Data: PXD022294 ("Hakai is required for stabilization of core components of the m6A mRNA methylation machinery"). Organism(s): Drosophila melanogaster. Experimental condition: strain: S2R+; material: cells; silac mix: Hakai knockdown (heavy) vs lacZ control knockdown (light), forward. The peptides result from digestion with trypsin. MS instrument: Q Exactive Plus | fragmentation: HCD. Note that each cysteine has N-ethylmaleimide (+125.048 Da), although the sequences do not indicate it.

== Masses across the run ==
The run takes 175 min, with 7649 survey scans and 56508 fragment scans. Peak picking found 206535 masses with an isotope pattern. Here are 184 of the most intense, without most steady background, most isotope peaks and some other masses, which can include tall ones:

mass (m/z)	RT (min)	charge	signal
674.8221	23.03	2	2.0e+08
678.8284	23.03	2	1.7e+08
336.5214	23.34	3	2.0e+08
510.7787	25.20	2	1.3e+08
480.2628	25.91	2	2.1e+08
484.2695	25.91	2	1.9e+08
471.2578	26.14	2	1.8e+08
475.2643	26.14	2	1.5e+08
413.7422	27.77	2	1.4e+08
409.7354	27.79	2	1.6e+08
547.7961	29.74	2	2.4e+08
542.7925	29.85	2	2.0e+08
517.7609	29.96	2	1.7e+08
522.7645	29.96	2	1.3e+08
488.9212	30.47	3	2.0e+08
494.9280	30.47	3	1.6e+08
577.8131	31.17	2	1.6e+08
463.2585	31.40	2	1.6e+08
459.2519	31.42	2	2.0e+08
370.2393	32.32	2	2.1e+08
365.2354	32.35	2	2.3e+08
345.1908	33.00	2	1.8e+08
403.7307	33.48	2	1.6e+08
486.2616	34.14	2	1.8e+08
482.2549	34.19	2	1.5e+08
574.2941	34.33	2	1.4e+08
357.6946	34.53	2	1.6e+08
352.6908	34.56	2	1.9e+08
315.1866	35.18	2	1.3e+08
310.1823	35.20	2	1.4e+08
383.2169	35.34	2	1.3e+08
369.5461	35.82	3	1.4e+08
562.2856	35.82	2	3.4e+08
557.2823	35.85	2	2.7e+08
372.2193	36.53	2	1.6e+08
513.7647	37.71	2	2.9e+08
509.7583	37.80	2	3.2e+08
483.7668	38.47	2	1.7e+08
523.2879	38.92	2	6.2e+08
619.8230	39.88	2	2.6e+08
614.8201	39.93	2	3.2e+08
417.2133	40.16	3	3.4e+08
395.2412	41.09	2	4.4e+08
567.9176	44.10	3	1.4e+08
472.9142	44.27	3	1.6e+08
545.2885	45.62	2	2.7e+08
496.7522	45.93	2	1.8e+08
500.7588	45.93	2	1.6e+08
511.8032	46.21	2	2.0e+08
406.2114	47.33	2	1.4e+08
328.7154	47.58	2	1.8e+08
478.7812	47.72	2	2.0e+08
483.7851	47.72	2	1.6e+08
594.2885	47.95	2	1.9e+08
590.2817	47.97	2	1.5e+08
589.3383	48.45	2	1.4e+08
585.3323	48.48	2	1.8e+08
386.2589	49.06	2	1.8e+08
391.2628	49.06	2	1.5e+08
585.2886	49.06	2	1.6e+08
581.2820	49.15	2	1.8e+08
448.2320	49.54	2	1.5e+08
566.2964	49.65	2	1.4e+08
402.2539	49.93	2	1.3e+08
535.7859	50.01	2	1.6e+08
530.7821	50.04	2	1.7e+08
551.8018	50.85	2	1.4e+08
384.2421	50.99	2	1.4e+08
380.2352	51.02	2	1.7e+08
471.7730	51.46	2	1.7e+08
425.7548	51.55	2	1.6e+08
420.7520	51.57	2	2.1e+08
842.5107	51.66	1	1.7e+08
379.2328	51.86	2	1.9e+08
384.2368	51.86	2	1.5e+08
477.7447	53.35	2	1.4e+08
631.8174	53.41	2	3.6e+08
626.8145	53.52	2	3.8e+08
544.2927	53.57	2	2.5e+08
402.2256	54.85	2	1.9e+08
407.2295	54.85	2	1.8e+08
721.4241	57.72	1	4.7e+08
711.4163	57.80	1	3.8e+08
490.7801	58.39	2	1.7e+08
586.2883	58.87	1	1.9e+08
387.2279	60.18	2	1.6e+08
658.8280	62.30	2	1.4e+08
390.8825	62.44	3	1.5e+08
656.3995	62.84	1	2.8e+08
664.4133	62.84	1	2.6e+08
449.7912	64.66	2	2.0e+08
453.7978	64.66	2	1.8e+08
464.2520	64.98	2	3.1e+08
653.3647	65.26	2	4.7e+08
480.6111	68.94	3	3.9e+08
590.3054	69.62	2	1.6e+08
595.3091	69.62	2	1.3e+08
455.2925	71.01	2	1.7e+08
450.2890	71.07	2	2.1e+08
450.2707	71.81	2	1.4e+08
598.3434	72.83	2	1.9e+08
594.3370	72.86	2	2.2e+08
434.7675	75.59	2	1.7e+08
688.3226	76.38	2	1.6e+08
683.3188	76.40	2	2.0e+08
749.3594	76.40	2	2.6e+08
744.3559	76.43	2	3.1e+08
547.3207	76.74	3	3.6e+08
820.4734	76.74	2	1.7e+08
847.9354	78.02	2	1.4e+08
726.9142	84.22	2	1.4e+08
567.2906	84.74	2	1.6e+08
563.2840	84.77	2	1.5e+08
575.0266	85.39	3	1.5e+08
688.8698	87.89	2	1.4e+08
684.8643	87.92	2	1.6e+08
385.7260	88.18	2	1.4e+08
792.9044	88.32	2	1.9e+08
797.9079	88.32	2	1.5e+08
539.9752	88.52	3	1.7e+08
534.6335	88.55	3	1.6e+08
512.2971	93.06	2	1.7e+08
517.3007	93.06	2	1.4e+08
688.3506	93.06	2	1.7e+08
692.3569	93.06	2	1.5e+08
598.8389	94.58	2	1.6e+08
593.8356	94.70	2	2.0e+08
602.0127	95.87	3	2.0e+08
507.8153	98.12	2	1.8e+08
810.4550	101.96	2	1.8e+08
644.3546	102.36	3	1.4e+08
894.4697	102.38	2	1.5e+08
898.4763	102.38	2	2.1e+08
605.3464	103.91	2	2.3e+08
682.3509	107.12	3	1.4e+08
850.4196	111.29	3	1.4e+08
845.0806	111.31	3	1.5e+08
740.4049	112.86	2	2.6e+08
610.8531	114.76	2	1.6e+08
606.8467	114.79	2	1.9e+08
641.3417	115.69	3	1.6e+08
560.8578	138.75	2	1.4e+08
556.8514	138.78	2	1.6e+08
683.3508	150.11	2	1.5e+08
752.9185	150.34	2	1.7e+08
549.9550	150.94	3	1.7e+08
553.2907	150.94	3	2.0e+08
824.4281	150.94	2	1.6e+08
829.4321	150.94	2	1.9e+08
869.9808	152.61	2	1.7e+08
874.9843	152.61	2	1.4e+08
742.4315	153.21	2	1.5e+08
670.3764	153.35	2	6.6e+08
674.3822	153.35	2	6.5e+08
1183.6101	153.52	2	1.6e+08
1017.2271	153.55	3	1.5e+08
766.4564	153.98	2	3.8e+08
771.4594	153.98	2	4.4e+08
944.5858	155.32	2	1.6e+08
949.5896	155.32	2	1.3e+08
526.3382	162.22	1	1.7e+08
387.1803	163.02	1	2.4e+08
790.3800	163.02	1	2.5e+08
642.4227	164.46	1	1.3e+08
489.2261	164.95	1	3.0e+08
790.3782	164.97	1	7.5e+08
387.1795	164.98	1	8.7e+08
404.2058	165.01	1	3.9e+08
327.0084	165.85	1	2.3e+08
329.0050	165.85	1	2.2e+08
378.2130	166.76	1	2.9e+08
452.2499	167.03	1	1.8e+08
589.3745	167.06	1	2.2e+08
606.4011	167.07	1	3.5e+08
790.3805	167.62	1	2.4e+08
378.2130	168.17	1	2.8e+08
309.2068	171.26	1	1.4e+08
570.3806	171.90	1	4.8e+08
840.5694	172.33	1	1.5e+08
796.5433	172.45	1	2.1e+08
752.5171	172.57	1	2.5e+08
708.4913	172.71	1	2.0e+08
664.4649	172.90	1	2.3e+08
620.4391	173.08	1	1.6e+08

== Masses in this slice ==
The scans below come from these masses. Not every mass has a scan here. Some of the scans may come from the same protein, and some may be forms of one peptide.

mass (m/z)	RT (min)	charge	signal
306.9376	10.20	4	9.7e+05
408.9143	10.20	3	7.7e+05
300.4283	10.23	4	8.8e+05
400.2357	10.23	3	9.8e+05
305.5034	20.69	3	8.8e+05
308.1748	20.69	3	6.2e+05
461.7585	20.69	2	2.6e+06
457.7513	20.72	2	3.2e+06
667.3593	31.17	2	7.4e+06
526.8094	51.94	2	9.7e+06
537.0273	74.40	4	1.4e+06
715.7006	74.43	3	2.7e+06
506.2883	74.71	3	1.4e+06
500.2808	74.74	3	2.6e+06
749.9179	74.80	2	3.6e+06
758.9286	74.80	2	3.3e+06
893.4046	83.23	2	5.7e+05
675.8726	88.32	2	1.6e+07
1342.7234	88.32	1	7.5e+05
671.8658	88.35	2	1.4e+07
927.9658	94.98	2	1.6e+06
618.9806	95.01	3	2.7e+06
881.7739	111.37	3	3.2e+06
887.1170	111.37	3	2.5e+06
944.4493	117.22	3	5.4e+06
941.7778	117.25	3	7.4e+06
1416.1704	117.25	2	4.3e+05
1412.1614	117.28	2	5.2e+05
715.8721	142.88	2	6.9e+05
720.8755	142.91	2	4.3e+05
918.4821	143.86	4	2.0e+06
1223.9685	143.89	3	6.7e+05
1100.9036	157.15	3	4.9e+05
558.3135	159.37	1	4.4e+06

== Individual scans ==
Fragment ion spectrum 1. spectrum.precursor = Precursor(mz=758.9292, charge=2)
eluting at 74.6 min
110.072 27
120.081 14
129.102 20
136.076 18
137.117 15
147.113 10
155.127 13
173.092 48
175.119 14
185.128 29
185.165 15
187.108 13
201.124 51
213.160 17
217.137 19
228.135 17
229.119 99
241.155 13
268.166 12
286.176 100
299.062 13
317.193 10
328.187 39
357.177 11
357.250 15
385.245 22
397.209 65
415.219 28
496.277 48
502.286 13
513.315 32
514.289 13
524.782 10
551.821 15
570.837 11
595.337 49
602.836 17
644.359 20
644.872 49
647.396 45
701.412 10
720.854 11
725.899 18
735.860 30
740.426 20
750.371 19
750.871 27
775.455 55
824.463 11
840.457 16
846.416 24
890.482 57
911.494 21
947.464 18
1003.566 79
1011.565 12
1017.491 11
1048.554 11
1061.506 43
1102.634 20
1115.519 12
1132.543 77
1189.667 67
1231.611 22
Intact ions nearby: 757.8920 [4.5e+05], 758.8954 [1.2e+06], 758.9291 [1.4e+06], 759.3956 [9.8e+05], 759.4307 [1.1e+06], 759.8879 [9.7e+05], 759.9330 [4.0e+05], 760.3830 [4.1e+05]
Annotated peaks:
m/z 185.128: y1
m/z 185.165: internal LV-CO
m/z 187.108: internal VS
m/z 201.124: a2
m/z 213.160: internal LV
m/z 229.119: b2
m/z 268.166: internal VSV-H2O
m/z 286.176: internal VSV
m/z 328.187: b3
m/z 357.177: internal IDQ
m/z 397.209: b4-H2O
m/z 415.219: b4
m/z 496.277: b5-H2O
m/z 502.286: y8(2+)
m/z 514.289: b5
m/z 551.821: y9(2+)
m/z 595.337: y10(2+)
m/z 644.872: y11(2+)
m/z 647.396: y5
m/z 701.412: y12(2+)
m/z 775.455: y6
m/z 890.482: y7
m/z 1003.566: y8
m/z 1102.634: y9
m/z 1189.667: y10
Peptide call: DLVSVIDQPQTK[+8.0142]R[+10.0083], 99%
Source protein: RE12073p (Trabd, Q9VG01)

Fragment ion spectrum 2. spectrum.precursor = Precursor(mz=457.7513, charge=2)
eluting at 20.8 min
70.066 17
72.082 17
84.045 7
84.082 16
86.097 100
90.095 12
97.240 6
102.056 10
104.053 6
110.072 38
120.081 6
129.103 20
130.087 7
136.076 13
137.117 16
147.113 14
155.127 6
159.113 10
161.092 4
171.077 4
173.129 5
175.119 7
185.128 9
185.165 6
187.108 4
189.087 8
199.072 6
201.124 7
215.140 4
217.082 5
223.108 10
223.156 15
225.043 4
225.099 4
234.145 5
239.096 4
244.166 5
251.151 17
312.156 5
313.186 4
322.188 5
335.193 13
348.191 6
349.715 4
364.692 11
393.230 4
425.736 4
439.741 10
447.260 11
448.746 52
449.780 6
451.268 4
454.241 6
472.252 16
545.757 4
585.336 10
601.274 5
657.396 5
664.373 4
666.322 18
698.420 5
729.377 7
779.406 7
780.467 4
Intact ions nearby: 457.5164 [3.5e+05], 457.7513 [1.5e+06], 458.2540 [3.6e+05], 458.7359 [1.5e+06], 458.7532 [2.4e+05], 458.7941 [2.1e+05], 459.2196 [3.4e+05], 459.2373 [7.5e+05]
Annotated peaks:
m/z 84.045: imm. E-H2O
m/z 84.082: imm. K-NH3
m/z 86.097: imm. L/I
m/z 102.056: a1
m/z 110.072: imm. H
m/z 129.103: y1-H2O
m/z 130.087: y1-NH3
m/z 147.113: y1
m/z 173.129: internal SL-CO
m/z 189.087: a2
m/z 199.072: b2-H2O
m/z 201.124: internal SL
m/z 217.082: b2
m/z 223.156: internal LH-CO
m/z 234.145: y2
m/z 251.151: internal LH
m/z 312.156: b3-H2O
m/z 335.193: y3
m/z 349.715: y6(2+)
m/z 393.230: y7(2+)
m/z 448.746: precursor-H2O(2+)
m/z 451.268: internal SLLH
m/z 454.241: y4-H2O
m/z 472.252: y4
m/z 585.336: y5
m/z 698.420: y6
Peptide call: ESLLHTSK, 99%
Source protein: RE12073p (Trabd, Q9VG01)

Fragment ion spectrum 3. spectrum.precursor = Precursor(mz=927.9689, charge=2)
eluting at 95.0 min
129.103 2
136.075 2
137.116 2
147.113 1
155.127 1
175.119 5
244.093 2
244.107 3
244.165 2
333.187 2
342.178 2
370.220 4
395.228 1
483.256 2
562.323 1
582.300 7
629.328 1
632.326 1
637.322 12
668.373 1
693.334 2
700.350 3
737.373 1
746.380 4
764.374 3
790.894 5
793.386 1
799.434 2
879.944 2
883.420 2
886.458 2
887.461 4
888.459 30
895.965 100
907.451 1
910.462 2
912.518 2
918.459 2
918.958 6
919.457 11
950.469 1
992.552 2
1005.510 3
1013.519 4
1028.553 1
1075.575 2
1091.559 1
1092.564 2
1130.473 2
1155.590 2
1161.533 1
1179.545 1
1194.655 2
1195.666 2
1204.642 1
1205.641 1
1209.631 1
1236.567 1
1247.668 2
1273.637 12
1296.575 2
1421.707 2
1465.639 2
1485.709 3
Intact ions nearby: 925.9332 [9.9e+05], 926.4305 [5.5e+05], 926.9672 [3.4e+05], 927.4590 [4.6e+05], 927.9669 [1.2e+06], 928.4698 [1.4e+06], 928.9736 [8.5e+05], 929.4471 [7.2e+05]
Annotated peaks:
m/z 175.119: y1
m/z 342.178: y3-NH3
m/z 370.220: b3
m/z 582.300: b5
m/z 637.322: y10(2+)
m/z 700.350: y5
m/z 895.965: precursor-CH4SO(2+)
m/z 910.462: b8-NH3
m/z 918.958: precursor-H2O(2+)
m/z 919.457: precursor-NH3(2+)
m/z 1155.590: b10
m/z 1209.631: y10-CH4SO
m/z 1273.637: y10
m/z 1421.707: y12-CH4SO
m/z 1485.709: y12
Peptide call: NVRPDVVM[+15.9949]VELCPSR, 90%
Source protein: RE12073p (Trabd, Q9VG01)
Further peaks fit a co-eluting peptide: GWFDNGGGDSVANM[+15.9949]VSAR (2+, m/z 928.41): b2 244.107, y3 333.187, y6 693.334, y7 764.374, y9 950.469, y12 1179.545, y13 1236.567, y15 1465.639

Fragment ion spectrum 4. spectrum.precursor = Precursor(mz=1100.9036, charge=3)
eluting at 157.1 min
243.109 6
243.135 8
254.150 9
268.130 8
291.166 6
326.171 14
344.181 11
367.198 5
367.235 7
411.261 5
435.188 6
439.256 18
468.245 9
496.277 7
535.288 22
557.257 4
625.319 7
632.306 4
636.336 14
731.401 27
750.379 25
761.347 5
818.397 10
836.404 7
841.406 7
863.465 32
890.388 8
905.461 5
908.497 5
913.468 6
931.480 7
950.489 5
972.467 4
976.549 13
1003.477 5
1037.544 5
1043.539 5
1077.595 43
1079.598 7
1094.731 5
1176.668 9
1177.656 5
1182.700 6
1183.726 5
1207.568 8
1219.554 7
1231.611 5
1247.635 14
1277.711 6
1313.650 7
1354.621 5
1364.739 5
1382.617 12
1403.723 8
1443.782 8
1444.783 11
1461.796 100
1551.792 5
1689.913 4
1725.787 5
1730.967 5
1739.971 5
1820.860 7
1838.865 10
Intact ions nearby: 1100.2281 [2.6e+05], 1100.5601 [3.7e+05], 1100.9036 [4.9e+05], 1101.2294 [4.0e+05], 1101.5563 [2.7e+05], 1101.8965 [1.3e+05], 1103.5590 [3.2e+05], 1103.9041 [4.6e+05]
Annotated peaks:
m/z 243.109: internal QN
m/z 243.135: b2
m/z 291.166: y3
m/z 326.171: b3-H2O
m/z 344.181: b3
m/z 439.256: b4-H2O
m/z 535.288: y5
m/z 636.336: y6
m/z 731.401: y14(2+)
m/z 750.379: y7
m/z 818.397: b7-H2O
m/z 836.404: b7
m/z 863.465: y8
m/z 931.480: b8-H2O
m/z 976.549: y9
m/z 1077.595: y10
m/z 1176.668: y11
m/z 1207.568: b10
m/z 1277.711: y12
m/z 1364.739: y13
m/z 1443.782: y14-H2O
m/z 1444.783: y14-H2O 13C
m/z 1461.796: y14
m/z 1725.787: b14
m/z 1820.860: b15-H2O
m/z 1838.865: b15
Peptide call: EITIYDTIEEFEQNLPSTVTLLNTPFGSK picked at isotope +1, 90%
Source protein: RE12073p (Trabd, Q9VG01)

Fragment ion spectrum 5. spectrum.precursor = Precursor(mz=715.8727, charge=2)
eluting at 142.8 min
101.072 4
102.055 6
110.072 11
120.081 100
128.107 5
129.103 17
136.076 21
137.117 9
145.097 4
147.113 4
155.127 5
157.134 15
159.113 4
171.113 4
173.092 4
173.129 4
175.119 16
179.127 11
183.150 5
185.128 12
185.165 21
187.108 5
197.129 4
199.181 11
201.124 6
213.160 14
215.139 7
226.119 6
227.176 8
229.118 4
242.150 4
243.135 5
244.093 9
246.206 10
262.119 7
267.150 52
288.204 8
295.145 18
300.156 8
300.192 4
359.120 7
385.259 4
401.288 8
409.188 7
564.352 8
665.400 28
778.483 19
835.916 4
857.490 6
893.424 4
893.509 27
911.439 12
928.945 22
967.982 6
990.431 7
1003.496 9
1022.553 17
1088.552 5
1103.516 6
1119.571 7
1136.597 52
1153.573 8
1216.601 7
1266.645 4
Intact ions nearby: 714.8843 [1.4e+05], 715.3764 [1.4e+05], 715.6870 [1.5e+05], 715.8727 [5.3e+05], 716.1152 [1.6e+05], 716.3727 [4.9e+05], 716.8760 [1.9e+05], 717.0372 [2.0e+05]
Annotated peaks:
m/z 102.055: imm. E
m/z 120.081: imm. F
m/z 136.076: imm. Y
m/z 175.119: y1
m/z 197.129: internal IT-H2O
m/z 199.181: internal LL-CO
m/z 201.124: internal DI-CO
m/z 215.139: internal IT
m/z 227.176: internal LL
m/z 229.118: internal DI
m/z 244.093: internal NE
m/z 262.119: internal FN
m/z 267.150: a2
m/z 288.204: y2
m/z 295.145: b2
m/z 359.120: internal NED
m/z 401.288: y3
m/z 409.188: b3
m/z 564.352: y4
m/z 665.400: y5
m/z 778.483: y6
m/z 893.509: y7
m/z 1022.553: y8
m/z 1119.571: y9-NH3
m/z 1136.597: y9
m/z 1266.645: y10-NH3
Peptide call: FFNEDITYLLR, 99%
Source protein: SUMO-activating enzyme subunit (Uba2, Q7KJV6)

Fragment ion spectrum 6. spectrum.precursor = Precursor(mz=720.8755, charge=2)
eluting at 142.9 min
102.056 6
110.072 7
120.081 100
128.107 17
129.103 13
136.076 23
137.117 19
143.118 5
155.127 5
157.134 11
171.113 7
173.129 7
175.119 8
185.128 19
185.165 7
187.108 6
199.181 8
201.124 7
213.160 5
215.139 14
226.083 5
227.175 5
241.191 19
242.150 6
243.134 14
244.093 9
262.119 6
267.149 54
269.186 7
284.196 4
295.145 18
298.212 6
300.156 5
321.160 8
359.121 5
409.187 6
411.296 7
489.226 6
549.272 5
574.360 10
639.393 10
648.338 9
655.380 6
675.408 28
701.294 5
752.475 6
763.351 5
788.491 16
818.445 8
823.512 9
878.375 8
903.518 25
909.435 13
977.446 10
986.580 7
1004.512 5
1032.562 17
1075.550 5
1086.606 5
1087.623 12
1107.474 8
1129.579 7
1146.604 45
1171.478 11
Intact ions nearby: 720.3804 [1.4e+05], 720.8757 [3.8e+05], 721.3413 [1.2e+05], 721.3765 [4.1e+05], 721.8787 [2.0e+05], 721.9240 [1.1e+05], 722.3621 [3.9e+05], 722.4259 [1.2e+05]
Relative to scan 5, this peptide measures about 10.01 Da heavier. Recurring here: that scan's b2 and b3. Shifted by that mass: scan 5's y1 to 185.128, y2 to 298.212, y3 to 411.296, y4 to 574.360, y5 to 675.408.
Annotated peaks:
m/z 102.056: imm. E
m/z 120.081: imm. F
m/z 136.076: imm. Y
m/z 185.128: y1
m/z 199.181: internal LL-CO
m/z 215.139: internal IT
m/z 226.083: internal NE-H2O
m/z 227.175: internal LL
m/z 244.093: internal NE
m/z 262.119: internal FN
m/z 267.149: a2
m/z 295.145: b2
m/z 298.212: y2
m/z 359.121: internal NED
m/z 409.187: b3
m/z 411.296: y3
m/z 574.360: y4
m/z 675.408: y5
m/z 788.491: y6
m/z 903.518: y7
m/z 1032.562: y8
m/z 1129.579: y9-NH3
m/z 1146.604: y9
Peptide call: FFNEDITYLLR[+10.0083], 99%
Source protein: SUMO-activating enzyme subunit (Uba2, Q7KJV6)

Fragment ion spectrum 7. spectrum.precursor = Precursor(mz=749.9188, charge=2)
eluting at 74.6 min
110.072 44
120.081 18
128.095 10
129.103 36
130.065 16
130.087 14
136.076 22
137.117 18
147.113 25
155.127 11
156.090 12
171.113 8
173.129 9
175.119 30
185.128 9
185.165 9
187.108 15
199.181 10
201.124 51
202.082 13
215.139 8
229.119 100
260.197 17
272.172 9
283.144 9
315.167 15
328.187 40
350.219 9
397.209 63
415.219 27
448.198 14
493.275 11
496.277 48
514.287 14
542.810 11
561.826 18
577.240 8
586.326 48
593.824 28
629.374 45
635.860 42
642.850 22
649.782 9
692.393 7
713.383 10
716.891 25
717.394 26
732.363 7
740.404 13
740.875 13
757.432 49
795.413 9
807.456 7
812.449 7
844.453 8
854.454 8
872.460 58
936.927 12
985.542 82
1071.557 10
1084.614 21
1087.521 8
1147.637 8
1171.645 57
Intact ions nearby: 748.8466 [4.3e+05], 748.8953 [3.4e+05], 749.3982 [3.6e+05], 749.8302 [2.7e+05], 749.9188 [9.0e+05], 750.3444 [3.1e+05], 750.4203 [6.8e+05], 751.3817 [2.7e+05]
Against scan 1, the neutral mass is about 18.02 Da lighter. Recurring here: scan 1's b2, b3, b4 and b5. Shifted by that mass, divided by the ion's charge: scan 1's y5 to 629.374, y6 to 757.432, y7 to 872.460, y8 to 985.542, y8(2+) to 493.275.
Annotated peaks:
m/z 175.119: y1
m/z 187.108: internal VS
m/z 201.124: a2
m/z 229.119: b2
m/z 328.187: b3
m/z 397.209: b4-H2O
m/z 415.219: b4
m/z 493.275: y8(2+)
m/z 496.277: b5-H2O
m/z 514.287: b5
m/z 542.810: y9(2+)
m/z 586.326: y10(2+)
m/z 629.374: y5
m/z 635.860: y11(2+)
m/z 740.404: y6-NH3
m/z 757.432: y6
m/z 854.454: y7-H2O
m/z 872.460: y7
m/z 985.542: y8
m/z 1084.614: y9
m/z 1171.645: y10
Peptide call: DLVSVIDQPQTKR, 99%
Source protein: RE12073p (Trabd, Q9VG01)

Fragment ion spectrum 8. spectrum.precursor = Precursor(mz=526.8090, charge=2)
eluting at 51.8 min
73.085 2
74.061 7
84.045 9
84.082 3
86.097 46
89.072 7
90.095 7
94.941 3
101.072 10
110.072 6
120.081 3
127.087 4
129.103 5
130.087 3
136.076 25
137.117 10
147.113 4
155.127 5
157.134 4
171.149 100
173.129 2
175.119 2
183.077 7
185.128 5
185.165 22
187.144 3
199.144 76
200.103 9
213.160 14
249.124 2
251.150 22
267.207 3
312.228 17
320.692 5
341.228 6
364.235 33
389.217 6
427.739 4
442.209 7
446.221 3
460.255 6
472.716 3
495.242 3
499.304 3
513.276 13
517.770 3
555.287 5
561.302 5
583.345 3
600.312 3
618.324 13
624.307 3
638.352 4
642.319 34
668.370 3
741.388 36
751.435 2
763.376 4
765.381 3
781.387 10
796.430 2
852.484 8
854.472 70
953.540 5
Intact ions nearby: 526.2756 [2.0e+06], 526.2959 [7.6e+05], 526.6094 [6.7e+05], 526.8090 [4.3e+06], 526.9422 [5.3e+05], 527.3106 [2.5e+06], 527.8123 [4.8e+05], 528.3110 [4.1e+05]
Annotated peaks:
m/z 84.045: imm. E-H2O
m/z 86.097: imm. L/I
m/z 137.117: y1-H2O
m/z 155.127: y1
m/z 171.149: a2
m/z 185.165: internal VL-CO
m/z 199.144: b2
m/z 213.160: internal VL
m/z 312.228: b3
m/z 341.228: y3
m/z 427.739: y8(2+)
m/z 513.276: y5
m/z 624.307: y6-H2O
m/z 642.319: y6
m/z 741.388: y7
m/z 854.472: y8
m/z 953.540: y9
Peptide call: VVLVEGDSVK[+8.0142], 99%
Source protein: RE12073p (Trabd, Q9VG01)

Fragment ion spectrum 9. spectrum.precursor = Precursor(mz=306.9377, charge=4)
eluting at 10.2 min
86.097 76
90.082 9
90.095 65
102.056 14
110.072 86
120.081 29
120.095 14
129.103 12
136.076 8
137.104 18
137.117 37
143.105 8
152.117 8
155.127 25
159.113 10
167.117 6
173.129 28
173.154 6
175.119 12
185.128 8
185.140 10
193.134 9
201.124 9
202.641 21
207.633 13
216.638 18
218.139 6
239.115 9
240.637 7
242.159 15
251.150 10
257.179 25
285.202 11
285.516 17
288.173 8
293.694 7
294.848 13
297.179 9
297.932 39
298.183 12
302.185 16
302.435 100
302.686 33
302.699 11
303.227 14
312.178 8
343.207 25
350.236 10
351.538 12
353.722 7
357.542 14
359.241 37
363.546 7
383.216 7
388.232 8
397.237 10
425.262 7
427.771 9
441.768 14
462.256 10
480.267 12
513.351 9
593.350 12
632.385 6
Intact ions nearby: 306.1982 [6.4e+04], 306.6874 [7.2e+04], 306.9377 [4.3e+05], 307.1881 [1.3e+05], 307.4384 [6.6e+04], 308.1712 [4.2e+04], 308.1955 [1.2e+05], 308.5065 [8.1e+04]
Annotated peaks:
m/z 86.097: imm. L/I
m/z 102.056: imm. E
m/z 110.072: imm. H
m/z 137.117: y1-H2O
m/z 152.117: b2(2+)
m/z 155.127: y1
m/z 173.129: internal SL-CO
m/z 201.124: internal SL
m/z 207.633: b3-H2O(2+)
m/z 216.638: b3(2+)
m/z 239.115: internal HT
m/z 240.637: y4(2+)
m/z 242.159: y2
m/z 251.150: b4-H2O(2+)
m/z 288.173: y5-H2O(2+)
m/z 294.848: b7(3+)
m/z 297.179: y5(2+)
m/z 302.435: precursor-H2O(4+)
m/z 302.686: precursor-H2O(4+) 13C
m/z 303.227: b2
m/z 343.207: y3
m/z 353.722: y6(2+)
m/z 357.542: b9(3+)
m/z 388.232: y7-H2O(2+)
m/z 397.237: y7(2+)
m/z 441.768: b7(2+)
m/z 462.256: y4-H2O
m/z 480.267: y4
m/z 593.350: y5
m/z 632.385: b5
Peptide call: R[+10.0083]K[+8.0142]ESLLHTSK[+8.0142], 99%
Source protein: RE12073p (Trabd, Q9VG01)

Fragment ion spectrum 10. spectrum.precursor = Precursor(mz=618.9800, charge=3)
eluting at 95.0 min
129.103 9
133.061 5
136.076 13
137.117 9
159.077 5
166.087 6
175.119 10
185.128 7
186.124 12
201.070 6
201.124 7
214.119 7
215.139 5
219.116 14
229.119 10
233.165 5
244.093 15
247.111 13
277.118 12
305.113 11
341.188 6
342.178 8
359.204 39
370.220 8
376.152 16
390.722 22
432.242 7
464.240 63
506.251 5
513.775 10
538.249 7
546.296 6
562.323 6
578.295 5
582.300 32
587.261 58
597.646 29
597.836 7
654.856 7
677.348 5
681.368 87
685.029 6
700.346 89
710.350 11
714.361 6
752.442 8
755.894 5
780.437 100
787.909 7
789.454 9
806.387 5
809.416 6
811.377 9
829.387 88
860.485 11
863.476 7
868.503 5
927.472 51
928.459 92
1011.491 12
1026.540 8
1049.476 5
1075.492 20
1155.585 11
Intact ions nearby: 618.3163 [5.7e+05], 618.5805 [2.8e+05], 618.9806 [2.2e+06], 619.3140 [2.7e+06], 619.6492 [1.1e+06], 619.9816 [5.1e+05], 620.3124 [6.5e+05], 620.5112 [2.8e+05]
Same neutral mass as scan 3, in a different charge state and at about the same time. Recurring here: that scan's b3, b5, b10, y1 and y5.
Annotated peaks:
m/z 175.119: y1
m/z 186.124: a2
m/z 201.124: internal VE-CO
m/z 214.119: b2
m/z 219.116: internal VM[+15.9949]-CO
m/z 229.119: internal VE
m/z 247.111: internal VM[+15.9949]
m/z 341.188: b6(2+)
m/z 342.178: y3-NH3
m/z 359.204: y3
m/z 370.220: b3
m/z 376.152: internal M[+15.9949]VE
m/z 390.722: b7(2+)
m/z 464.240: b8(2+)
m/z 506.251: y8-CH4SO(2+)
m/z 513.775: b9(2+)
m/z 538.249: y8(2+)
m/z 578.295: b10(2+)
m/z 582.300: b5
m/z 587.261: y4
m/z 597.646: precursor-CH4SO(3+)
m/z 681.368: b6
m/z 700.346: y5
m/z 752.442: a7
m/z 780.437: b7
m/z 811.377: y6-H2O
m/z 829.387: y6
m/z 863.476: b8-CH4SO
m/z 927.472: b8
m/z 928.459: y7
m/z 1011.491: y8-CH4SO
m/z 1026.540: b9
m/z 1075.492: y8
m/z 1155.585: b10
Peptide call: NVRPDVVM[+15.9949]VELCPSR, 99%
Source protein: RE12073p (Trabd, Q9VG01)

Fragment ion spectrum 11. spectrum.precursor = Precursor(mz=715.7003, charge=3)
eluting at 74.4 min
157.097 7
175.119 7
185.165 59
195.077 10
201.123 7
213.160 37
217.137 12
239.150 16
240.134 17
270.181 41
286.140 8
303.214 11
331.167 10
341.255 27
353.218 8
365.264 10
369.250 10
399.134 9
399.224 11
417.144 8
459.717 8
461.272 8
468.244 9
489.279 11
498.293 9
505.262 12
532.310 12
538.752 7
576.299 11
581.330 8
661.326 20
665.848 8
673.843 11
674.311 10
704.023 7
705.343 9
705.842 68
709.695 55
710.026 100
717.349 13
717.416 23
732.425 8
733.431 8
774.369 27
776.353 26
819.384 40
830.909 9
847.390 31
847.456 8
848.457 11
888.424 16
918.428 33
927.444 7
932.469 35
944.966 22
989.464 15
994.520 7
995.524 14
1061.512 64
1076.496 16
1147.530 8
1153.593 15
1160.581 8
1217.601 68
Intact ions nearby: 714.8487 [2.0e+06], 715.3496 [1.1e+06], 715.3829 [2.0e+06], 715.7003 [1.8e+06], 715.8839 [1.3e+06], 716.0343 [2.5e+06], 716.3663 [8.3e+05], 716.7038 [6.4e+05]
Annotated peaks:
m/z 175.119: y1
m/z 201.123: internal IS
m/z 239.150: b2-H2O
m/z 240.134: b2-NH3
m/z 303.214: y2
m/z 331.167: y6(2+)
m/z 353.218: b3-NH3
m/z 459.717: y9(2+)
m/z 468.244: b4-NH3
m/z 489.279: y4
m/z 538.752: y11(2+)
m/z 581.330: b5-NH3
m/z 661.326: y6
m/z 674.311: y14(2+)
m/z 709.695: precursor-H2O(3+)
m/z 710.026: precursor-NH3(3+)
m/z 774.369: y16(2+)
m/z 776.353: y7
m/z 830.909: y17(2+)
m/z 847.390: y8
m/z 888.424: y18(2+)
m/z 918.428: y9
m/z 944.966: y19(2+)
m/z 989.464: y10
m/z 1076.496: y11
m/z 1147.530: y12
Peptide call: QKLDISIAEASAAADGDGEKR, 99%
Source protein: RE12073p (Trabd, Q9VG01)

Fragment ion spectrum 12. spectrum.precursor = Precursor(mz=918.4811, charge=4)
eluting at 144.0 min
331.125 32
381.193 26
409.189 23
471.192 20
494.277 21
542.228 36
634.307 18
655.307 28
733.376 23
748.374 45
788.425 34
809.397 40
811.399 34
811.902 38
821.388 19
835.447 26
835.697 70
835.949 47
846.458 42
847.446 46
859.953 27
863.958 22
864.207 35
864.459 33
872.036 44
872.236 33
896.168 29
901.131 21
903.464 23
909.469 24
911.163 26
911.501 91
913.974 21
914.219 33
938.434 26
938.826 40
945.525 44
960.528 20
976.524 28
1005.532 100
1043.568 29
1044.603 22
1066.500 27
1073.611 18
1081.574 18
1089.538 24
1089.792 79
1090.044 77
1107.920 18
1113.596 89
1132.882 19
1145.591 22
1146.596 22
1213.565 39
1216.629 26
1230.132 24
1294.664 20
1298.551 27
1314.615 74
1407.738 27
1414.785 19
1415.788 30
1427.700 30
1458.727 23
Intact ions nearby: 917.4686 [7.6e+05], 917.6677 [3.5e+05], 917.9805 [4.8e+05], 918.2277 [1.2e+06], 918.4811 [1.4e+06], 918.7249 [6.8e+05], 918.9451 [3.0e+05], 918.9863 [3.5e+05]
Annotated peaks:
m/z 331.125: b3
m/z 542.228: b5
m/z 634.307: y6
m/z 655.307: b6
m/z 733.376: y7
m/z 835.447: y30(4+)
m/z 835.697: y30(4+) 13C
m/z 835.949: y30(4+) 13C2
m/z 846.458: y8
m/z 863.958: y31(4+)
m/z 864.207: y31(4+) 13C
m/z 864.459: y31(4+) 13C2
m/z 901.131: y24(3+)
m/z 938.826: y25(3+)
m/z 945.525: y9
m/z 976.524: y26(3+)
m/z 1005.532: y27(3+)
m/z 1044.603: y10
m/z 1113.596: y30(3+)
m/z 1230.132: y22(2+)
m/z 1407.738: y25(2+)
Peptide call: TDNPNLSIIEINDNSIKEEDLEKVVLVEGDSVK picked at isotope +2, 90%
Source protein: RE12073p (Trabd, Q9VG01)

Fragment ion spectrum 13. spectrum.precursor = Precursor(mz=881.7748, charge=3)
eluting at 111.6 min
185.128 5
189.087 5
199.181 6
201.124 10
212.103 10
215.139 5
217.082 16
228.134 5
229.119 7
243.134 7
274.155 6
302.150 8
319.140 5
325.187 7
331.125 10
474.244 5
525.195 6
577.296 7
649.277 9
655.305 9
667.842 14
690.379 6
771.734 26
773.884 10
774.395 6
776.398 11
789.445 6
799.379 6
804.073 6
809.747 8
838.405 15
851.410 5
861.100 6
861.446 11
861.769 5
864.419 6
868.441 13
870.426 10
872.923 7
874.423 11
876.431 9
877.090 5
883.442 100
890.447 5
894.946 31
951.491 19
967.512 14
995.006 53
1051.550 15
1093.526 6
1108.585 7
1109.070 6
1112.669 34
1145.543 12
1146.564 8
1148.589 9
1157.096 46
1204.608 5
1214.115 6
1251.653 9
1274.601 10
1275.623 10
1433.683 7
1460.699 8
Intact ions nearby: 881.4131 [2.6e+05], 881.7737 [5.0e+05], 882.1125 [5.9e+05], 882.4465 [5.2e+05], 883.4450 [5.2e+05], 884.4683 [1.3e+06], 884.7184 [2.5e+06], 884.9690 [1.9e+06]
Annotated peaks:
m/z 189.087: a2
m/z 217.082: b2
m/z 325.187: internal PNL
m/z 331.125: b3
m/z 525.195: b5-NH3
m/z 655.305: b6
m/z 771.734: y20(3+)
m/z 773.884: y13(2+)
m/z 809.747: y21(3+)
m/z 838.405: y14(2+)
m/z 890.447: y7
m/z 894.946: y15(2+)
m/z 951.491: y16(2+)
m/z 995.006: y17(2+)
m/z 1051.550: y18(2+)
m/z 1148.589: y20-NH3(2+)
m/z 1157.096: y20(2+)
m/z 1204.608: y10
m/z 1214.115: y21(2+)
m/z 1433.683: y12
Peptide call: TDNPNLSIIEINDNSIKEEDLEK, 99%
Source protein: RE12073p (Trabd, Q9VG01)
Further peaks fit a co-eluting peptide: MFGGQQPILVLSQNTK (2+, m/z 880.98): y5 577.296, b6 649.277, y6 690.379, y7 789.445, y10 1112.669

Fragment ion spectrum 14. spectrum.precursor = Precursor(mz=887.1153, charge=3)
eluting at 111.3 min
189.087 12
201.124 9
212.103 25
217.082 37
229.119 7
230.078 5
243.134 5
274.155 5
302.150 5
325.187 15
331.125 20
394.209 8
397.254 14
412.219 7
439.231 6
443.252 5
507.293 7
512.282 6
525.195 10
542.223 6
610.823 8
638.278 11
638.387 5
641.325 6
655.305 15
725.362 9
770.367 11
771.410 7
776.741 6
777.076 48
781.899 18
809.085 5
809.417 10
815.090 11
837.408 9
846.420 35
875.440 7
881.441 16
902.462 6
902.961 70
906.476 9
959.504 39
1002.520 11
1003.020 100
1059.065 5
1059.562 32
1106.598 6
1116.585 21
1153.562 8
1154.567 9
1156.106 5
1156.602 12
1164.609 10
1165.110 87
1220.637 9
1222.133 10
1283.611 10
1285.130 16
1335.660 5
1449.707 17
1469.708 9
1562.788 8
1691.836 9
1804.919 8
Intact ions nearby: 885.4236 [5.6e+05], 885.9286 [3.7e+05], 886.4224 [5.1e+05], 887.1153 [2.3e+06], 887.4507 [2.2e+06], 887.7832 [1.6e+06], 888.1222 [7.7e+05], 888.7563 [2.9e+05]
Against scan 13, this peptide measures about 16.02 Da heavier. Recurring here: that scan's b2, b3 and b6. Shifted by that mass, divided by the ion's charge: scan 13's y7 to 906.476, y10 to 1220.637, y12 to 1449.707, y13(2+) to 781.899, y14(2+) to 846.420.
Annotated peaks:
m/z 189.087: a2
m/z 201.124: internal LS
m/z 212.103: internal NP
m/z 217.082: b2
m/z 229.119: internal DL
m/z 230.078: internal DN
m/z 243.134: internal IE
m/z 325.187: internal PNL
m/z 331.125: b3
m/z 397.254: y3
m/z 412.219: internal PNLS
m/z 439.231: internal NPNL
m/z 443.252: internal SIIE
m/z 512.282: y4
m/z 525.195: b5-NH3
m/z 542.223: b5
m/z 610.823: y10(2+)
m/z 638.278: b6-NH3
m/z 638.387: internal PNLSII
m/z 641.325: y5
m/z 655.305: b6
m/z 725.362: y12(2+)
m/z 770.367: y6
m/z 777.076: y20(3+)
m/z 781.899: y13(2+)
m/z 815.090: y21(3+)
m/z 837.408: b8-H2O
m/z 846.420: y14(2+)
m/z 881.441: precursor-NH3(3+)
m/z 902.961: y15(2+)
m/z 906.476: y7
m/z 959.504: y16(2+)
m/z 1003.020: y17(2+)
m/z 1059.562: y18(2+)
m/z 1106.598: y9
m/z 1116.585: y19(2+)
m/z 1156.106: y20-H2O(2+)
m/z 1156.602: y20-NH3(2+)
m/z 1165.110: y20(2+)
m/z 1220.637: y10
m/z 1222.133: y21(2+)
m/z 1335.660: y11
m/z 1449.707: y12
m/z 1562.788: y13
m/z 1691.836: y14
m/z 1804.919: y15
Peptide call: TDNPNLSIIEINDNSIK[+8.0142]EEDLEK[+8.0142], 99%
Source protein: RE12073p (Trabd, Q9VG01)

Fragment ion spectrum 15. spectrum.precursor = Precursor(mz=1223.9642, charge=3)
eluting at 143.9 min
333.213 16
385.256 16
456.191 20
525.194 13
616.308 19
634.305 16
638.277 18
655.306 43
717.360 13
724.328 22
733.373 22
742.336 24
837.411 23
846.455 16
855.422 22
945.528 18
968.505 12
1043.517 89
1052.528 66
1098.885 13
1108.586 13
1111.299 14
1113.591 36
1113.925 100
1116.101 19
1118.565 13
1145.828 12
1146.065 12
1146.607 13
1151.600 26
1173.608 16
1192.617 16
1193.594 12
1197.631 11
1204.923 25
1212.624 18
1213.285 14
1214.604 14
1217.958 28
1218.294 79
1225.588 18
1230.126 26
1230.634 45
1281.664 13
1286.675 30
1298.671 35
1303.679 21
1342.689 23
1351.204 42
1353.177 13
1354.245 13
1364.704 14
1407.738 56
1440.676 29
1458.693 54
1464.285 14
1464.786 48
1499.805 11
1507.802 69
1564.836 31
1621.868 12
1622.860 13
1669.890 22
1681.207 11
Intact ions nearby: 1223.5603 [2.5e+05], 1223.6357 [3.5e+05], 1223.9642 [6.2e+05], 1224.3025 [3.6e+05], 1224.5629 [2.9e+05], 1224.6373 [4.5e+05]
Annotated peaks:
m/z 333.213: y3
m/z 525.194: b5-NH3
m/z 634.305: y6
m/z 638.277: b6-NH3
m/z 655.306: b6
m/z 724.328: b7-H2O
m/z 733.373: y7
m/z 742.336: b7
m/z 837.411: b8-H2O
m/z 846.455: y8
m/z 855.422: b8
m/z 945.528: y9
m/z 968.505: b9
m/z 1113.591: y30(3+)
m/z 1113.925: y30(3+) 13C
m/z 1151.600: y31(3+)
m/z 1192.617: b11-H2O
m/z 1193.594: b11-NH3
m/z 1217.958: precursor-NH3(3+)
m/z 1218.294: precursor-NH3(3+) 13C
m/z 1230.126: y22(2+)
m/z 1230.634: y22(2+) 13C
m/z 1286.675: y23(2+)
m/z 1342.689: y24-NH3(2+)
m/z 1351.204: y24(2+)
m/z 1407.738: y25(2+)
m/z 1464.285: y26(2+)
m/z 1464.786: y26(2+) 13C
m/z 1507.802: y27(2+)
m/z 1669.890: y30(2+)
Peptide call: TDNPNLSIIEINDNSIKEEDLEKVVLVEGDSVK picked at isotope +1, 90%
Source protein: RE12073p (Trabd, Q9VG01)

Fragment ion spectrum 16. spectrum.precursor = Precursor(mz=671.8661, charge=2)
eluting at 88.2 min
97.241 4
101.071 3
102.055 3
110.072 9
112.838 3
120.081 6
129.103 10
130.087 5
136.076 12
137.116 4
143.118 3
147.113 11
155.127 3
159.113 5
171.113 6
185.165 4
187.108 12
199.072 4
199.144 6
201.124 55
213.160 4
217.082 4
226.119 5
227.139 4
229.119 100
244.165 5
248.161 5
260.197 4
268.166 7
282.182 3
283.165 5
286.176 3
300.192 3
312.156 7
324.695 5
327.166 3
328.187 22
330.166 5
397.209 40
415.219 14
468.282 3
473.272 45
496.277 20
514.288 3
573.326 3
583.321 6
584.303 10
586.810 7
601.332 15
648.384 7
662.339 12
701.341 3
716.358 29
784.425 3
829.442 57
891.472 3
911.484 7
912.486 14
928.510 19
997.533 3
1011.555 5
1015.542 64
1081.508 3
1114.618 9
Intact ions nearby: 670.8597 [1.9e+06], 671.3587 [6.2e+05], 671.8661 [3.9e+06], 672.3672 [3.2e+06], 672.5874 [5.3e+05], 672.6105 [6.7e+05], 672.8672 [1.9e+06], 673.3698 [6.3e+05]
Against scan 7, this peptide measures about 156.11 Da lighter. The peaks in common include that scan's b2, b3, b4 and b5. Moved by the same mass: scan 7's y5 to 473.272 (y4 here), y6 to 601.332 (y5 here), y7 to 716.358 (y6 here), y8 to 829.442 (y7 here), y9 to 928.510 (y8 here).
Annotated peaks:
m/z 101.071: imm. Q
m/z 129.103: y1-H2O
m/z 130.087: y1-NH3
m/z 147.113: y1
m/z 159.113: internal VS-CO
m/z 185.165: internal LV-CO
m/z 187.108: internal VS
m/z 201.124: a2
m/z 213.160: internal LV
m/z 226.119: internal QP
m/z 229.119: b2
m/z 248.161: y2
m/z 268.166: internal VSV-H2O
m/z 286.176: internal VSV
m/z 300.192: a3
m/z 327.166: internal PQT
m/z 328.187: b3
m/z 397.209: b4-H2O
m/z 415.219: b4
m/z 473.272: y4
m/z 496.277: b5-H2O
m/z 514.288: b5
m/z 583.321: y5-H2O
m/z 584.303: y5-NH3
m/z 601.332: y5
m/z 716.358: y6
m/z 829.442: y7
m/z 911.484: y8-NH3
m/z 928.510: y8
m/z 997.533: y9-H2O
m/z 1015.542: y9
m/z 1114.618: y10
Peptide call: DLVSVIDQPQTK, 99%
Source protein: RE12073p (Trabd, Q9VG01)

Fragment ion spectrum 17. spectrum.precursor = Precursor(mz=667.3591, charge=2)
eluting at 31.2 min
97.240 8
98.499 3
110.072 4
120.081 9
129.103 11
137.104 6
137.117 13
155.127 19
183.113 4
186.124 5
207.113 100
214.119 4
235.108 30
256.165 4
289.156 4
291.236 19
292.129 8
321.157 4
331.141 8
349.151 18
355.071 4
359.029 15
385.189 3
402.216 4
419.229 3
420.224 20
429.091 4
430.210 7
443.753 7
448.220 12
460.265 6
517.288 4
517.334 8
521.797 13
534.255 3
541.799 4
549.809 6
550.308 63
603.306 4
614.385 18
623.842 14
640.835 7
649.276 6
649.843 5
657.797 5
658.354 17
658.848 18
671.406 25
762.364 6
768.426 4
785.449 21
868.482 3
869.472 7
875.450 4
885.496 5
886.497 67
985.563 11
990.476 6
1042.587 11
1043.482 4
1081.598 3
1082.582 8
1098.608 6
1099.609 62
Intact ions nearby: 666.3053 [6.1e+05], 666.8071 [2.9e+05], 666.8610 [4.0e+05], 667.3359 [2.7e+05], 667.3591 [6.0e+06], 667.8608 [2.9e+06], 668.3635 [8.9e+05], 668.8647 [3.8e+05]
Annotated peaks: none made
Peptide call: unidentified

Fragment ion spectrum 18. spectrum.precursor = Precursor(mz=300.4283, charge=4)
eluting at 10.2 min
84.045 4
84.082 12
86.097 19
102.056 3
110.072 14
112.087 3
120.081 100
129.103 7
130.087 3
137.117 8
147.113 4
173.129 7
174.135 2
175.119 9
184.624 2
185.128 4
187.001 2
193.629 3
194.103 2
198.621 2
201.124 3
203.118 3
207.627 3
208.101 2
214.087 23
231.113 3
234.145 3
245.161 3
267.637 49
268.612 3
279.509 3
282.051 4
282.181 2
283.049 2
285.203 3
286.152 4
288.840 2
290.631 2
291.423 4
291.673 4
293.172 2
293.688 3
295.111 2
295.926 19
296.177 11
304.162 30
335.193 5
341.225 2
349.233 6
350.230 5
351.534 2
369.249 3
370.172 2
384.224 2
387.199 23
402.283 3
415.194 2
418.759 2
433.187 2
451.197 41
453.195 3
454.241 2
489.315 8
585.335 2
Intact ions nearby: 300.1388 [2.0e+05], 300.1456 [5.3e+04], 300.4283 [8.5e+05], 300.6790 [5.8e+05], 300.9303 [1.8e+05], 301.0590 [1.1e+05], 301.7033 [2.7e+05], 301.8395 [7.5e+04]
Relative to scan 2, the neutral mass is about 284.20 Da heavier. Shared peaks include that scan's y1, y2, y3 and y5.
Annotated peaks:
m/z 84.045: imm. E-H2O
m/z 84.082: imm. K-NH3
m/z 86.097: imm. L/I
m/z 102.056: imm. E
m/z 110.072: imm. H
m/z 112.087: imm. R-NH3
m/z 129.103: y1-H2O
m/z 130.087: y1-NH3
m/z 147.113: y1
m/z 198.621: b3-H2O(2+)
m/z 207.627: b3(2+)
m/z 234.145: y2
m/z 285.203: b2
m/z 288.840: b7(3+)
m/z 293.172: y5(2+)
m/z 295.926: precursor-H2O(4+)
m/z 296.177: precursor-H2O(4+) 13C
m/z 335.193: y3
m/z 351.534: b9(3+)
m/z 384.224: y7-H2O(2+)
m/z 454.241: y4-H2O
m/z 585.335: y5
Peptide call: RKESLLHTSK, 99%
Source protein: RE12073p (Trabd, Q9VG01)

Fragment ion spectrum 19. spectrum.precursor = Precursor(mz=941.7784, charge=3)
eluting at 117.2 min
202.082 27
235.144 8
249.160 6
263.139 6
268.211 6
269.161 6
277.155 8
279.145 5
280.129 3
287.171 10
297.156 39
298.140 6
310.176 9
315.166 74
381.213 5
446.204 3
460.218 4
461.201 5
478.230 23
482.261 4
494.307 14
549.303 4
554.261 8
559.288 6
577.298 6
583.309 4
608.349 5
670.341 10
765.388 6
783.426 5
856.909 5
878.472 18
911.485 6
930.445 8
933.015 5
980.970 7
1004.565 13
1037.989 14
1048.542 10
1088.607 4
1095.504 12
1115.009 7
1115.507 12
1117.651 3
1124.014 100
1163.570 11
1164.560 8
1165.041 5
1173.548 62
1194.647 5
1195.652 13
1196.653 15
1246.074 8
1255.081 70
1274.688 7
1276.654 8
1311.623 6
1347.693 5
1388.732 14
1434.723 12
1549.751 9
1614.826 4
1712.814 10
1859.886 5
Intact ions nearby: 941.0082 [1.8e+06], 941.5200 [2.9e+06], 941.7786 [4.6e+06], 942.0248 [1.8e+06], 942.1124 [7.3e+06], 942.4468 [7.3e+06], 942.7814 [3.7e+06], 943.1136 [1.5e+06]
Annotated peaks:
m/z 202.082: b2
m/z 235.144: internal YV-CO
m/z 249.160: internal IY-CO
m/z 263.139: internal YV
m/z 277.155: internal IY
m/z 287.171: a3
m/z 297.156: b3-H2O
m/z 298.140: b3-NH3
m/z 310.176: y2
m/z 315.166: b3
m/z 381.213: y3
m/z 460.218: b4-H2O
m/z 461.201: b4-NH3
m/z 478.230: b4
m/z 482.261: y4
m/z 549.303: a5
m/z 559.288: b5-H2O
m/z 577.298: b5
m/z 583.309: y5
m/z 670.341: y6
m/z 783.426: y7
m/z 856.909: y15(2+)
m/z 911.485: y8
m/z 930.445: y16(2+)
m/z 980.970: y17(2+)
m/z 1037.989: y18(2+)
m/z 1048.542: y9
m/z 1095.504: y19(2+)
m/z 1115.009: y20-H2O(2+)
m/z 1115.507: y20-NH3(2+)
m/z 1124.014: y20(2+)
m/z 1163.570: y10
m/z 1165.041: y21-NH3(2+)
m/z 1173.548: y21(2+)
m/z 1246.074: y22-H2O(2+)
m/z 1255.081: y22(2+)
m/z 1276.654: y11
m/z 1311.623: y23(2+)
m/z 1347.693: y12
m/z 1434.723: y13
m/z 1549.751: y14
m/z 1712.814: y15
m/z 1859.886: y16
Peptide call: NSIYVGDNTFYDSALDHQLSTTAYK, 99%
Source protein: RE12073p (Trabd, Q9VG01)

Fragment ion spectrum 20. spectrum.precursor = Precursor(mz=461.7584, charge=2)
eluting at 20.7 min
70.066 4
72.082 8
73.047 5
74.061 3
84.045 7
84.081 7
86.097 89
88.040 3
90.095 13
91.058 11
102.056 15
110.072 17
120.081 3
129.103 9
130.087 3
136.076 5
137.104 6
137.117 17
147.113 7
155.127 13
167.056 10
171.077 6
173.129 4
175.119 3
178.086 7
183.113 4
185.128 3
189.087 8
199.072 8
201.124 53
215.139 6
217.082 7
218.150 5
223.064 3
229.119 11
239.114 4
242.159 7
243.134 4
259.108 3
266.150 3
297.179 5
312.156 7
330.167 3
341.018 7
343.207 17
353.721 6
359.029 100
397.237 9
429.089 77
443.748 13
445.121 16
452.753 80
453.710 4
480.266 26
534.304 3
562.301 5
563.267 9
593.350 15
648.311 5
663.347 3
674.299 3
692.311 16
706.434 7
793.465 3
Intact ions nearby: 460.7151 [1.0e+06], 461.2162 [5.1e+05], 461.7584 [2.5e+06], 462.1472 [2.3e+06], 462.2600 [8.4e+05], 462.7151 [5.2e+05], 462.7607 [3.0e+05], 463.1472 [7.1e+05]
Against scan 2, this peptide measures about 8.01 Da heavier. Shared peaks include scan 2's b2. Shifted by that mass: that scan's y1 to 155.127, y2 to 242.159, y3 to 343.207, y4 to 480.266, y5 to 593.350.
Annotated peaks:
m/z 74.061: imm. T
m/z 84.045: imm. E-H2O
m/z 86.097: imm. L/I
m/z 102.056: a1
m/z 110.072: imm. H
m/z 137.117: y1-H2O
m/z 155.127: y1
m/z 173.129: internal SL-CO
m/z 183.113: internal SL-H2O
m/z 189.087: a2
m/z 199.072: b2-H2O
m/z 201.124: internal SL
m/z 217.082: b2
m/z 239.114: internal HT
m/z 242.159: y2
m/z 297.179: y5(2+)
m/z 312.156: b3-H2O
m/z 330.167: b3
m/z 343.207: y3
m/z 353.721: y6(2+)
m/z 397.237: y7(2+)
m/z 452.753: precursor-H2O(2+)
m/z 480.266: y4
m/z 562.301: b5-H2O
m/z 593.350: y5
m/z 663.347: b6-H2O
m/z 706.434: y6
m/z 793.465: y7
Peptide call: ESLLHTSK[+8.0142], 99%
Source protein: RE12073p (Trabd, Q9VG01)

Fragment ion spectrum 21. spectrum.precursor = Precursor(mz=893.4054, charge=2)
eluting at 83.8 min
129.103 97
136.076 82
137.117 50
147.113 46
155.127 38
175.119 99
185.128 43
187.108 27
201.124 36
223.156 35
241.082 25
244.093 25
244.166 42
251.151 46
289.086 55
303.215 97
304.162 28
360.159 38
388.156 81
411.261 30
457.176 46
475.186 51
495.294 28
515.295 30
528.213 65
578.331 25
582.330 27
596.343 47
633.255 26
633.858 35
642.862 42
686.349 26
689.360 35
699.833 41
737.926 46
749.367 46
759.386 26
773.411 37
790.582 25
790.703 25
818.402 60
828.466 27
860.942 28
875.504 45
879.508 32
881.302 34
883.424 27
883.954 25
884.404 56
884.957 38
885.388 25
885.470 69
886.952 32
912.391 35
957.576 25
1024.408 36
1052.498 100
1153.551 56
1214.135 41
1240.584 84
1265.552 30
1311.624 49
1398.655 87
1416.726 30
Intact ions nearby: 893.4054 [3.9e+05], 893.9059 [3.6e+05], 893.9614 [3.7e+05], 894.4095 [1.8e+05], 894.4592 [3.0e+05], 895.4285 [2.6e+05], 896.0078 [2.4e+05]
Annotated peaks:
m/z 175.119: y1
m/z 187.108: internal VS
m/z 289.086: b2
m/z 303.215: y2
m/z 360.159: a3
m/z 388.156: b3
m/z 457.176: b4-H2O
m/z 475.186: b4
m/z 515.295: y4
m/z 528.213: b5-H2O
m/z 633.255: b6
m/z 689.360: y6
m/z 699.833: y13(2+)
m/z 749.367: y14(2+)
m/z 818.402: y7
m/z 884.404: precursor-H2O(2+)
m/z 1052.498: y9
m/z 1153.551: y10
m/z 1240.584: y11
m/z 1311.624: y12
m/z 1398.655: y13
Peptide call: [+42.0106]-MDVSASTSFESSPDKR, 99%
Source protein: RE12073p (Trabd, Q9VG01)

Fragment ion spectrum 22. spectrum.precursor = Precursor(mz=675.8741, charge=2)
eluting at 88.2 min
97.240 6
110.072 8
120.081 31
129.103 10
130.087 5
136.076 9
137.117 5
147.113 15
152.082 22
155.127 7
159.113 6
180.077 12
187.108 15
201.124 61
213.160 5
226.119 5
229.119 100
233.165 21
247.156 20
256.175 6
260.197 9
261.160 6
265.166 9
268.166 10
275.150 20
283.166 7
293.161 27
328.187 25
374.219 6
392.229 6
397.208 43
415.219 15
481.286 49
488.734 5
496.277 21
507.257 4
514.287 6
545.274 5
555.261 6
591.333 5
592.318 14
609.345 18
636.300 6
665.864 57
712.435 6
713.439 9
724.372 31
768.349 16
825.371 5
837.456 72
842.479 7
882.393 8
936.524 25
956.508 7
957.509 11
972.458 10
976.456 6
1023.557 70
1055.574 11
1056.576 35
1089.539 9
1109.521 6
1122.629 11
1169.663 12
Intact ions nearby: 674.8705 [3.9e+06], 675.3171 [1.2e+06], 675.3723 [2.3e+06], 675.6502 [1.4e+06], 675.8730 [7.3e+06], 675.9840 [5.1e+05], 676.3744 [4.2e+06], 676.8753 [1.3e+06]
Relative to scan 16, the neutral mass is about 8.02 Da heavier. Shared peaks include that scan's b2, b3, b4 and b5. Moved by the same mass: scan 16's y1 to 155.127, y2 to 256.175, y4 to 481.286, y5 to 609.345, y6 to 724.372.
Annotated peaks:
m/z 137.117: y1-H2O
m/z 155.127: y1
m/z 159.113: internal VS-CO
m/z 187.108: internal VS
m/z 201.124: a2
m/z 213.160: internal LV
m/z 226.119: internal QP
m/z 229.119: b2
m/z 256.175: y2
m/z 328.187: b3
m/z 397.208: b4-H2O
m/z 415.219: b4
m/z 481.286: y4
m/z 496.277: b5-H2O
m/z 514.287: b5
m/z 591.333: y5-H2O
m/z 592.318: y5-NH3
m/z 609.345: y5
m/z 724.372: y6
m/z 837.456: y7
m/z 936.524: y8
m/z 1023.557: y9
m/z 1122.629: y10
Peptide call: DLVSVIDQPQTK[+8.0142], 99%
Source protein: RE12073p (Trabd, Q9VG01)

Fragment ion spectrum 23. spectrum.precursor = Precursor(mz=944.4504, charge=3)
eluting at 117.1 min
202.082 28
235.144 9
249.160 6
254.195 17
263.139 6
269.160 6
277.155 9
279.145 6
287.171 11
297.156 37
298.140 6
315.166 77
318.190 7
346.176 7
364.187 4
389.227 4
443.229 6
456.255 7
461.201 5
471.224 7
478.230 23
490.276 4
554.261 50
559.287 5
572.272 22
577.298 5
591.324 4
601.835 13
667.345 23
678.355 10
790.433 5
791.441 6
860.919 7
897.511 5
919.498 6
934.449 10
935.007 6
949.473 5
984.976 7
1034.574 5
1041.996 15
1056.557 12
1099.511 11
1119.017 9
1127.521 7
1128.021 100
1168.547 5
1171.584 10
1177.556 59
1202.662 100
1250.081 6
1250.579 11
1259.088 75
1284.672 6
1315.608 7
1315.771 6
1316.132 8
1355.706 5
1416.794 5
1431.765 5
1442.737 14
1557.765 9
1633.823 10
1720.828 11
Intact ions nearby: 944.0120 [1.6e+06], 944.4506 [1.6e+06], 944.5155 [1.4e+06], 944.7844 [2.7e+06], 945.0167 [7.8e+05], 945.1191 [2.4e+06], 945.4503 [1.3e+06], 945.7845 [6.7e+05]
Compared with scan 19, the neutral mass is about 8.02 Da heavier. Shared peaks include scan 19's b2, b3, b4 and b5. Shifted by that mass: scan 19's y2 to 318.190, y3 to 389.227, y4 to 490.276, y5 to 591.324, y6 to 678.355.
Annotated peaks:
m/z 202.082: b2
m/z 235.144: internal YV-CO
m/z 249.160: internal IY-CO
m/z 263.139: internal YV
m/z 277.155: internal IY
m/z 287.171: a3
m/z 297.156: b3-H2O
m/z 298.140: b3-NH3
m/z 315.166: b3
m/z 318.190: y2
m/z 346.176: internal SIY-H2O
m/z 364.187: internal SIY
m/z 389.227: y3
m/z 461.201: b4-NH3
m/z 478.230: b4
m/z 490.276: y4
m/z 559.287: b5-H2O
m/z 577.298: b5
m/z 591.324: y5
m/z 678.355: y6
m/z 791.441: y7
m/z 860.919: y15(2+)
m/z 919.498: y8
m/z 934.449: y16(2+)
m/z 984.976: y17(2+)
m/z 1041.996: y18(2+)
m/z 1056.557: y9
m/z 1099.511: y19(2+)
m/z 1119.017: y20-H2O(2+)
m/z 1128.021: y20(2+)
m/z 1168.547: y21-H2O(2+)
m/z 1171.584: y10
m/z 1177.556: y21(2+)
m/z 1250.081: y22-H2O(2+)
m/z 1250.579: y22-NH3(2+)
m/z 1259.088: y22(2+)
m/z 1284.672: y11
m/z 1355.706: y12
m/z 1442.737: y13
m/z 1557.765: y14
m/z 1720.828: y15
Peptide call: NSIYVGDNTFYDSALDHQLSTTAYK[+8.0142], 99%
Source protein: RE12073p (Trabd, Q9VG01)

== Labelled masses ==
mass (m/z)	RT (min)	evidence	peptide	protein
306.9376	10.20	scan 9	R[+10.0083]K[+8.0142]ESLLHTSK[+8.0142]	Trabd
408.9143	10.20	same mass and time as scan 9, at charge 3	R[+10.0083]K[+8.0142]ESLLHTSK[+8.0142]	Trabd
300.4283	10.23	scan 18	RKESLLHTSK	Trabd
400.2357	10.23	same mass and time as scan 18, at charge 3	RKESLLHTSK	Trabd
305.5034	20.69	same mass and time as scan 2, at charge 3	ESLLHTSK	Trabd
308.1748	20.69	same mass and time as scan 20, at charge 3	ESLLHTSK[+8.0142]	Trabd
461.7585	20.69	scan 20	ESLLHTSK[+8.0142]	Trabd
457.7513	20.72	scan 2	ESLLHTSK	Trabd
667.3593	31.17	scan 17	unlabelled	-
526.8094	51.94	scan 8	VVLVEGDSVK[+8.0142]	Trabd
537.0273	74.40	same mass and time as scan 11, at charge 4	QKLDISIAEASAAADGDGEKR	Trabd
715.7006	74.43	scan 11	QKLDISIAEASAAADGDGEKR	Trabd
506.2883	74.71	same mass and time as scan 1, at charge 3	DLVSVIDQPQTK[+8.0142]R[+10.0083]	Trabd
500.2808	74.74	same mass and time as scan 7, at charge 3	DLVSVIDQPQTKR	Trabd
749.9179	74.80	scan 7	DLVSVIDQPQTKR	Trabd
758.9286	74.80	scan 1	DLVSVIDQPQTK[+8.0142]R[+10.0083]	Trabd
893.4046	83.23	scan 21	[+42.0106]-MDVSASTSFESSPDKR	Trabd
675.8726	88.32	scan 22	DLVSVIDQPQTK[+8.0142]	Trabd
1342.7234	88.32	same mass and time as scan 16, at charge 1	DLVSVIDQPQTK	Trabd
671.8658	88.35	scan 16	DLVSVIDQPQTK	Trabd
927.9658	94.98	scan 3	NVRPDVVM[+15.9949]VELCPSR	Trabd
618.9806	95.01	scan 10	NVRPDVVM[+15.9949]VELCPSR	Trabd
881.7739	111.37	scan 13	TDNPNLSIIEINDNSIKEEDLEK	Trabd
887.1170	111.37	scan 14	TDNPNLSIIEINDNSIK[+8.0142]EEDLEK[+8.0142]	Trabd
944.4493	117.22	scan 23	NSIYVGDNTFYDSALDHQLSTTAYK[+8.0142]	Trabd
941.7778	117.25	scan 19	NSIYVGDNTFYDSALDHQLSTTAYK	Trabd
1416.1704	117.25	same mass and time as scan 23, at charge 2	NSIYVGDNTFYDSALDHQLSTTAYK[+8.0142]	Trabd
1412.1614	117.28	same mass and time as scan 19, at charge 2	NSIYVGDNTFYDSALDHQLSTTAYK	Trabd
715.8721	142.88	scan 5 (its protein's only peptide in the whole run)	FFNEDITYLLR	Uba2 (rests on one peptide)
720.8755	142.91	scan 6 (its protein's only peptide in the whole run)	FFNEDITYLLR[+10.0083]	Uba2 (rests on one peptide)
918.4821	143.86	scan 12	TDNPNLSIIEINDNSIKEEDLEKVVLVEGDSVK picked at isotope +2	Trabd
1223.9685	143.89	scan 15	TDNPNLSIIEINDNSIKEEDLEKVVLVEGDSVK picked at isotope +1	Trabd
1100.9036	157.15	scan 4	EITIYDTIEEFEQNLPSTVTLLNTPFGSK picked at isotope +1	Trabd
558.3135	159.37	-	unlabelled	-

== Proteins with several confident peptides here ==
- Scans 1, 2, 3, 4, 7, 8, 9, 10, 11, 12, 13, 14, 15, 16, 18, 19, 20, 21, 22 and 23: 12 peptides of RE12073p (Trabd, Q9VG01). These scans cover residues 1-41, 128-160, 180-252 and 275-289 of its 532 residues.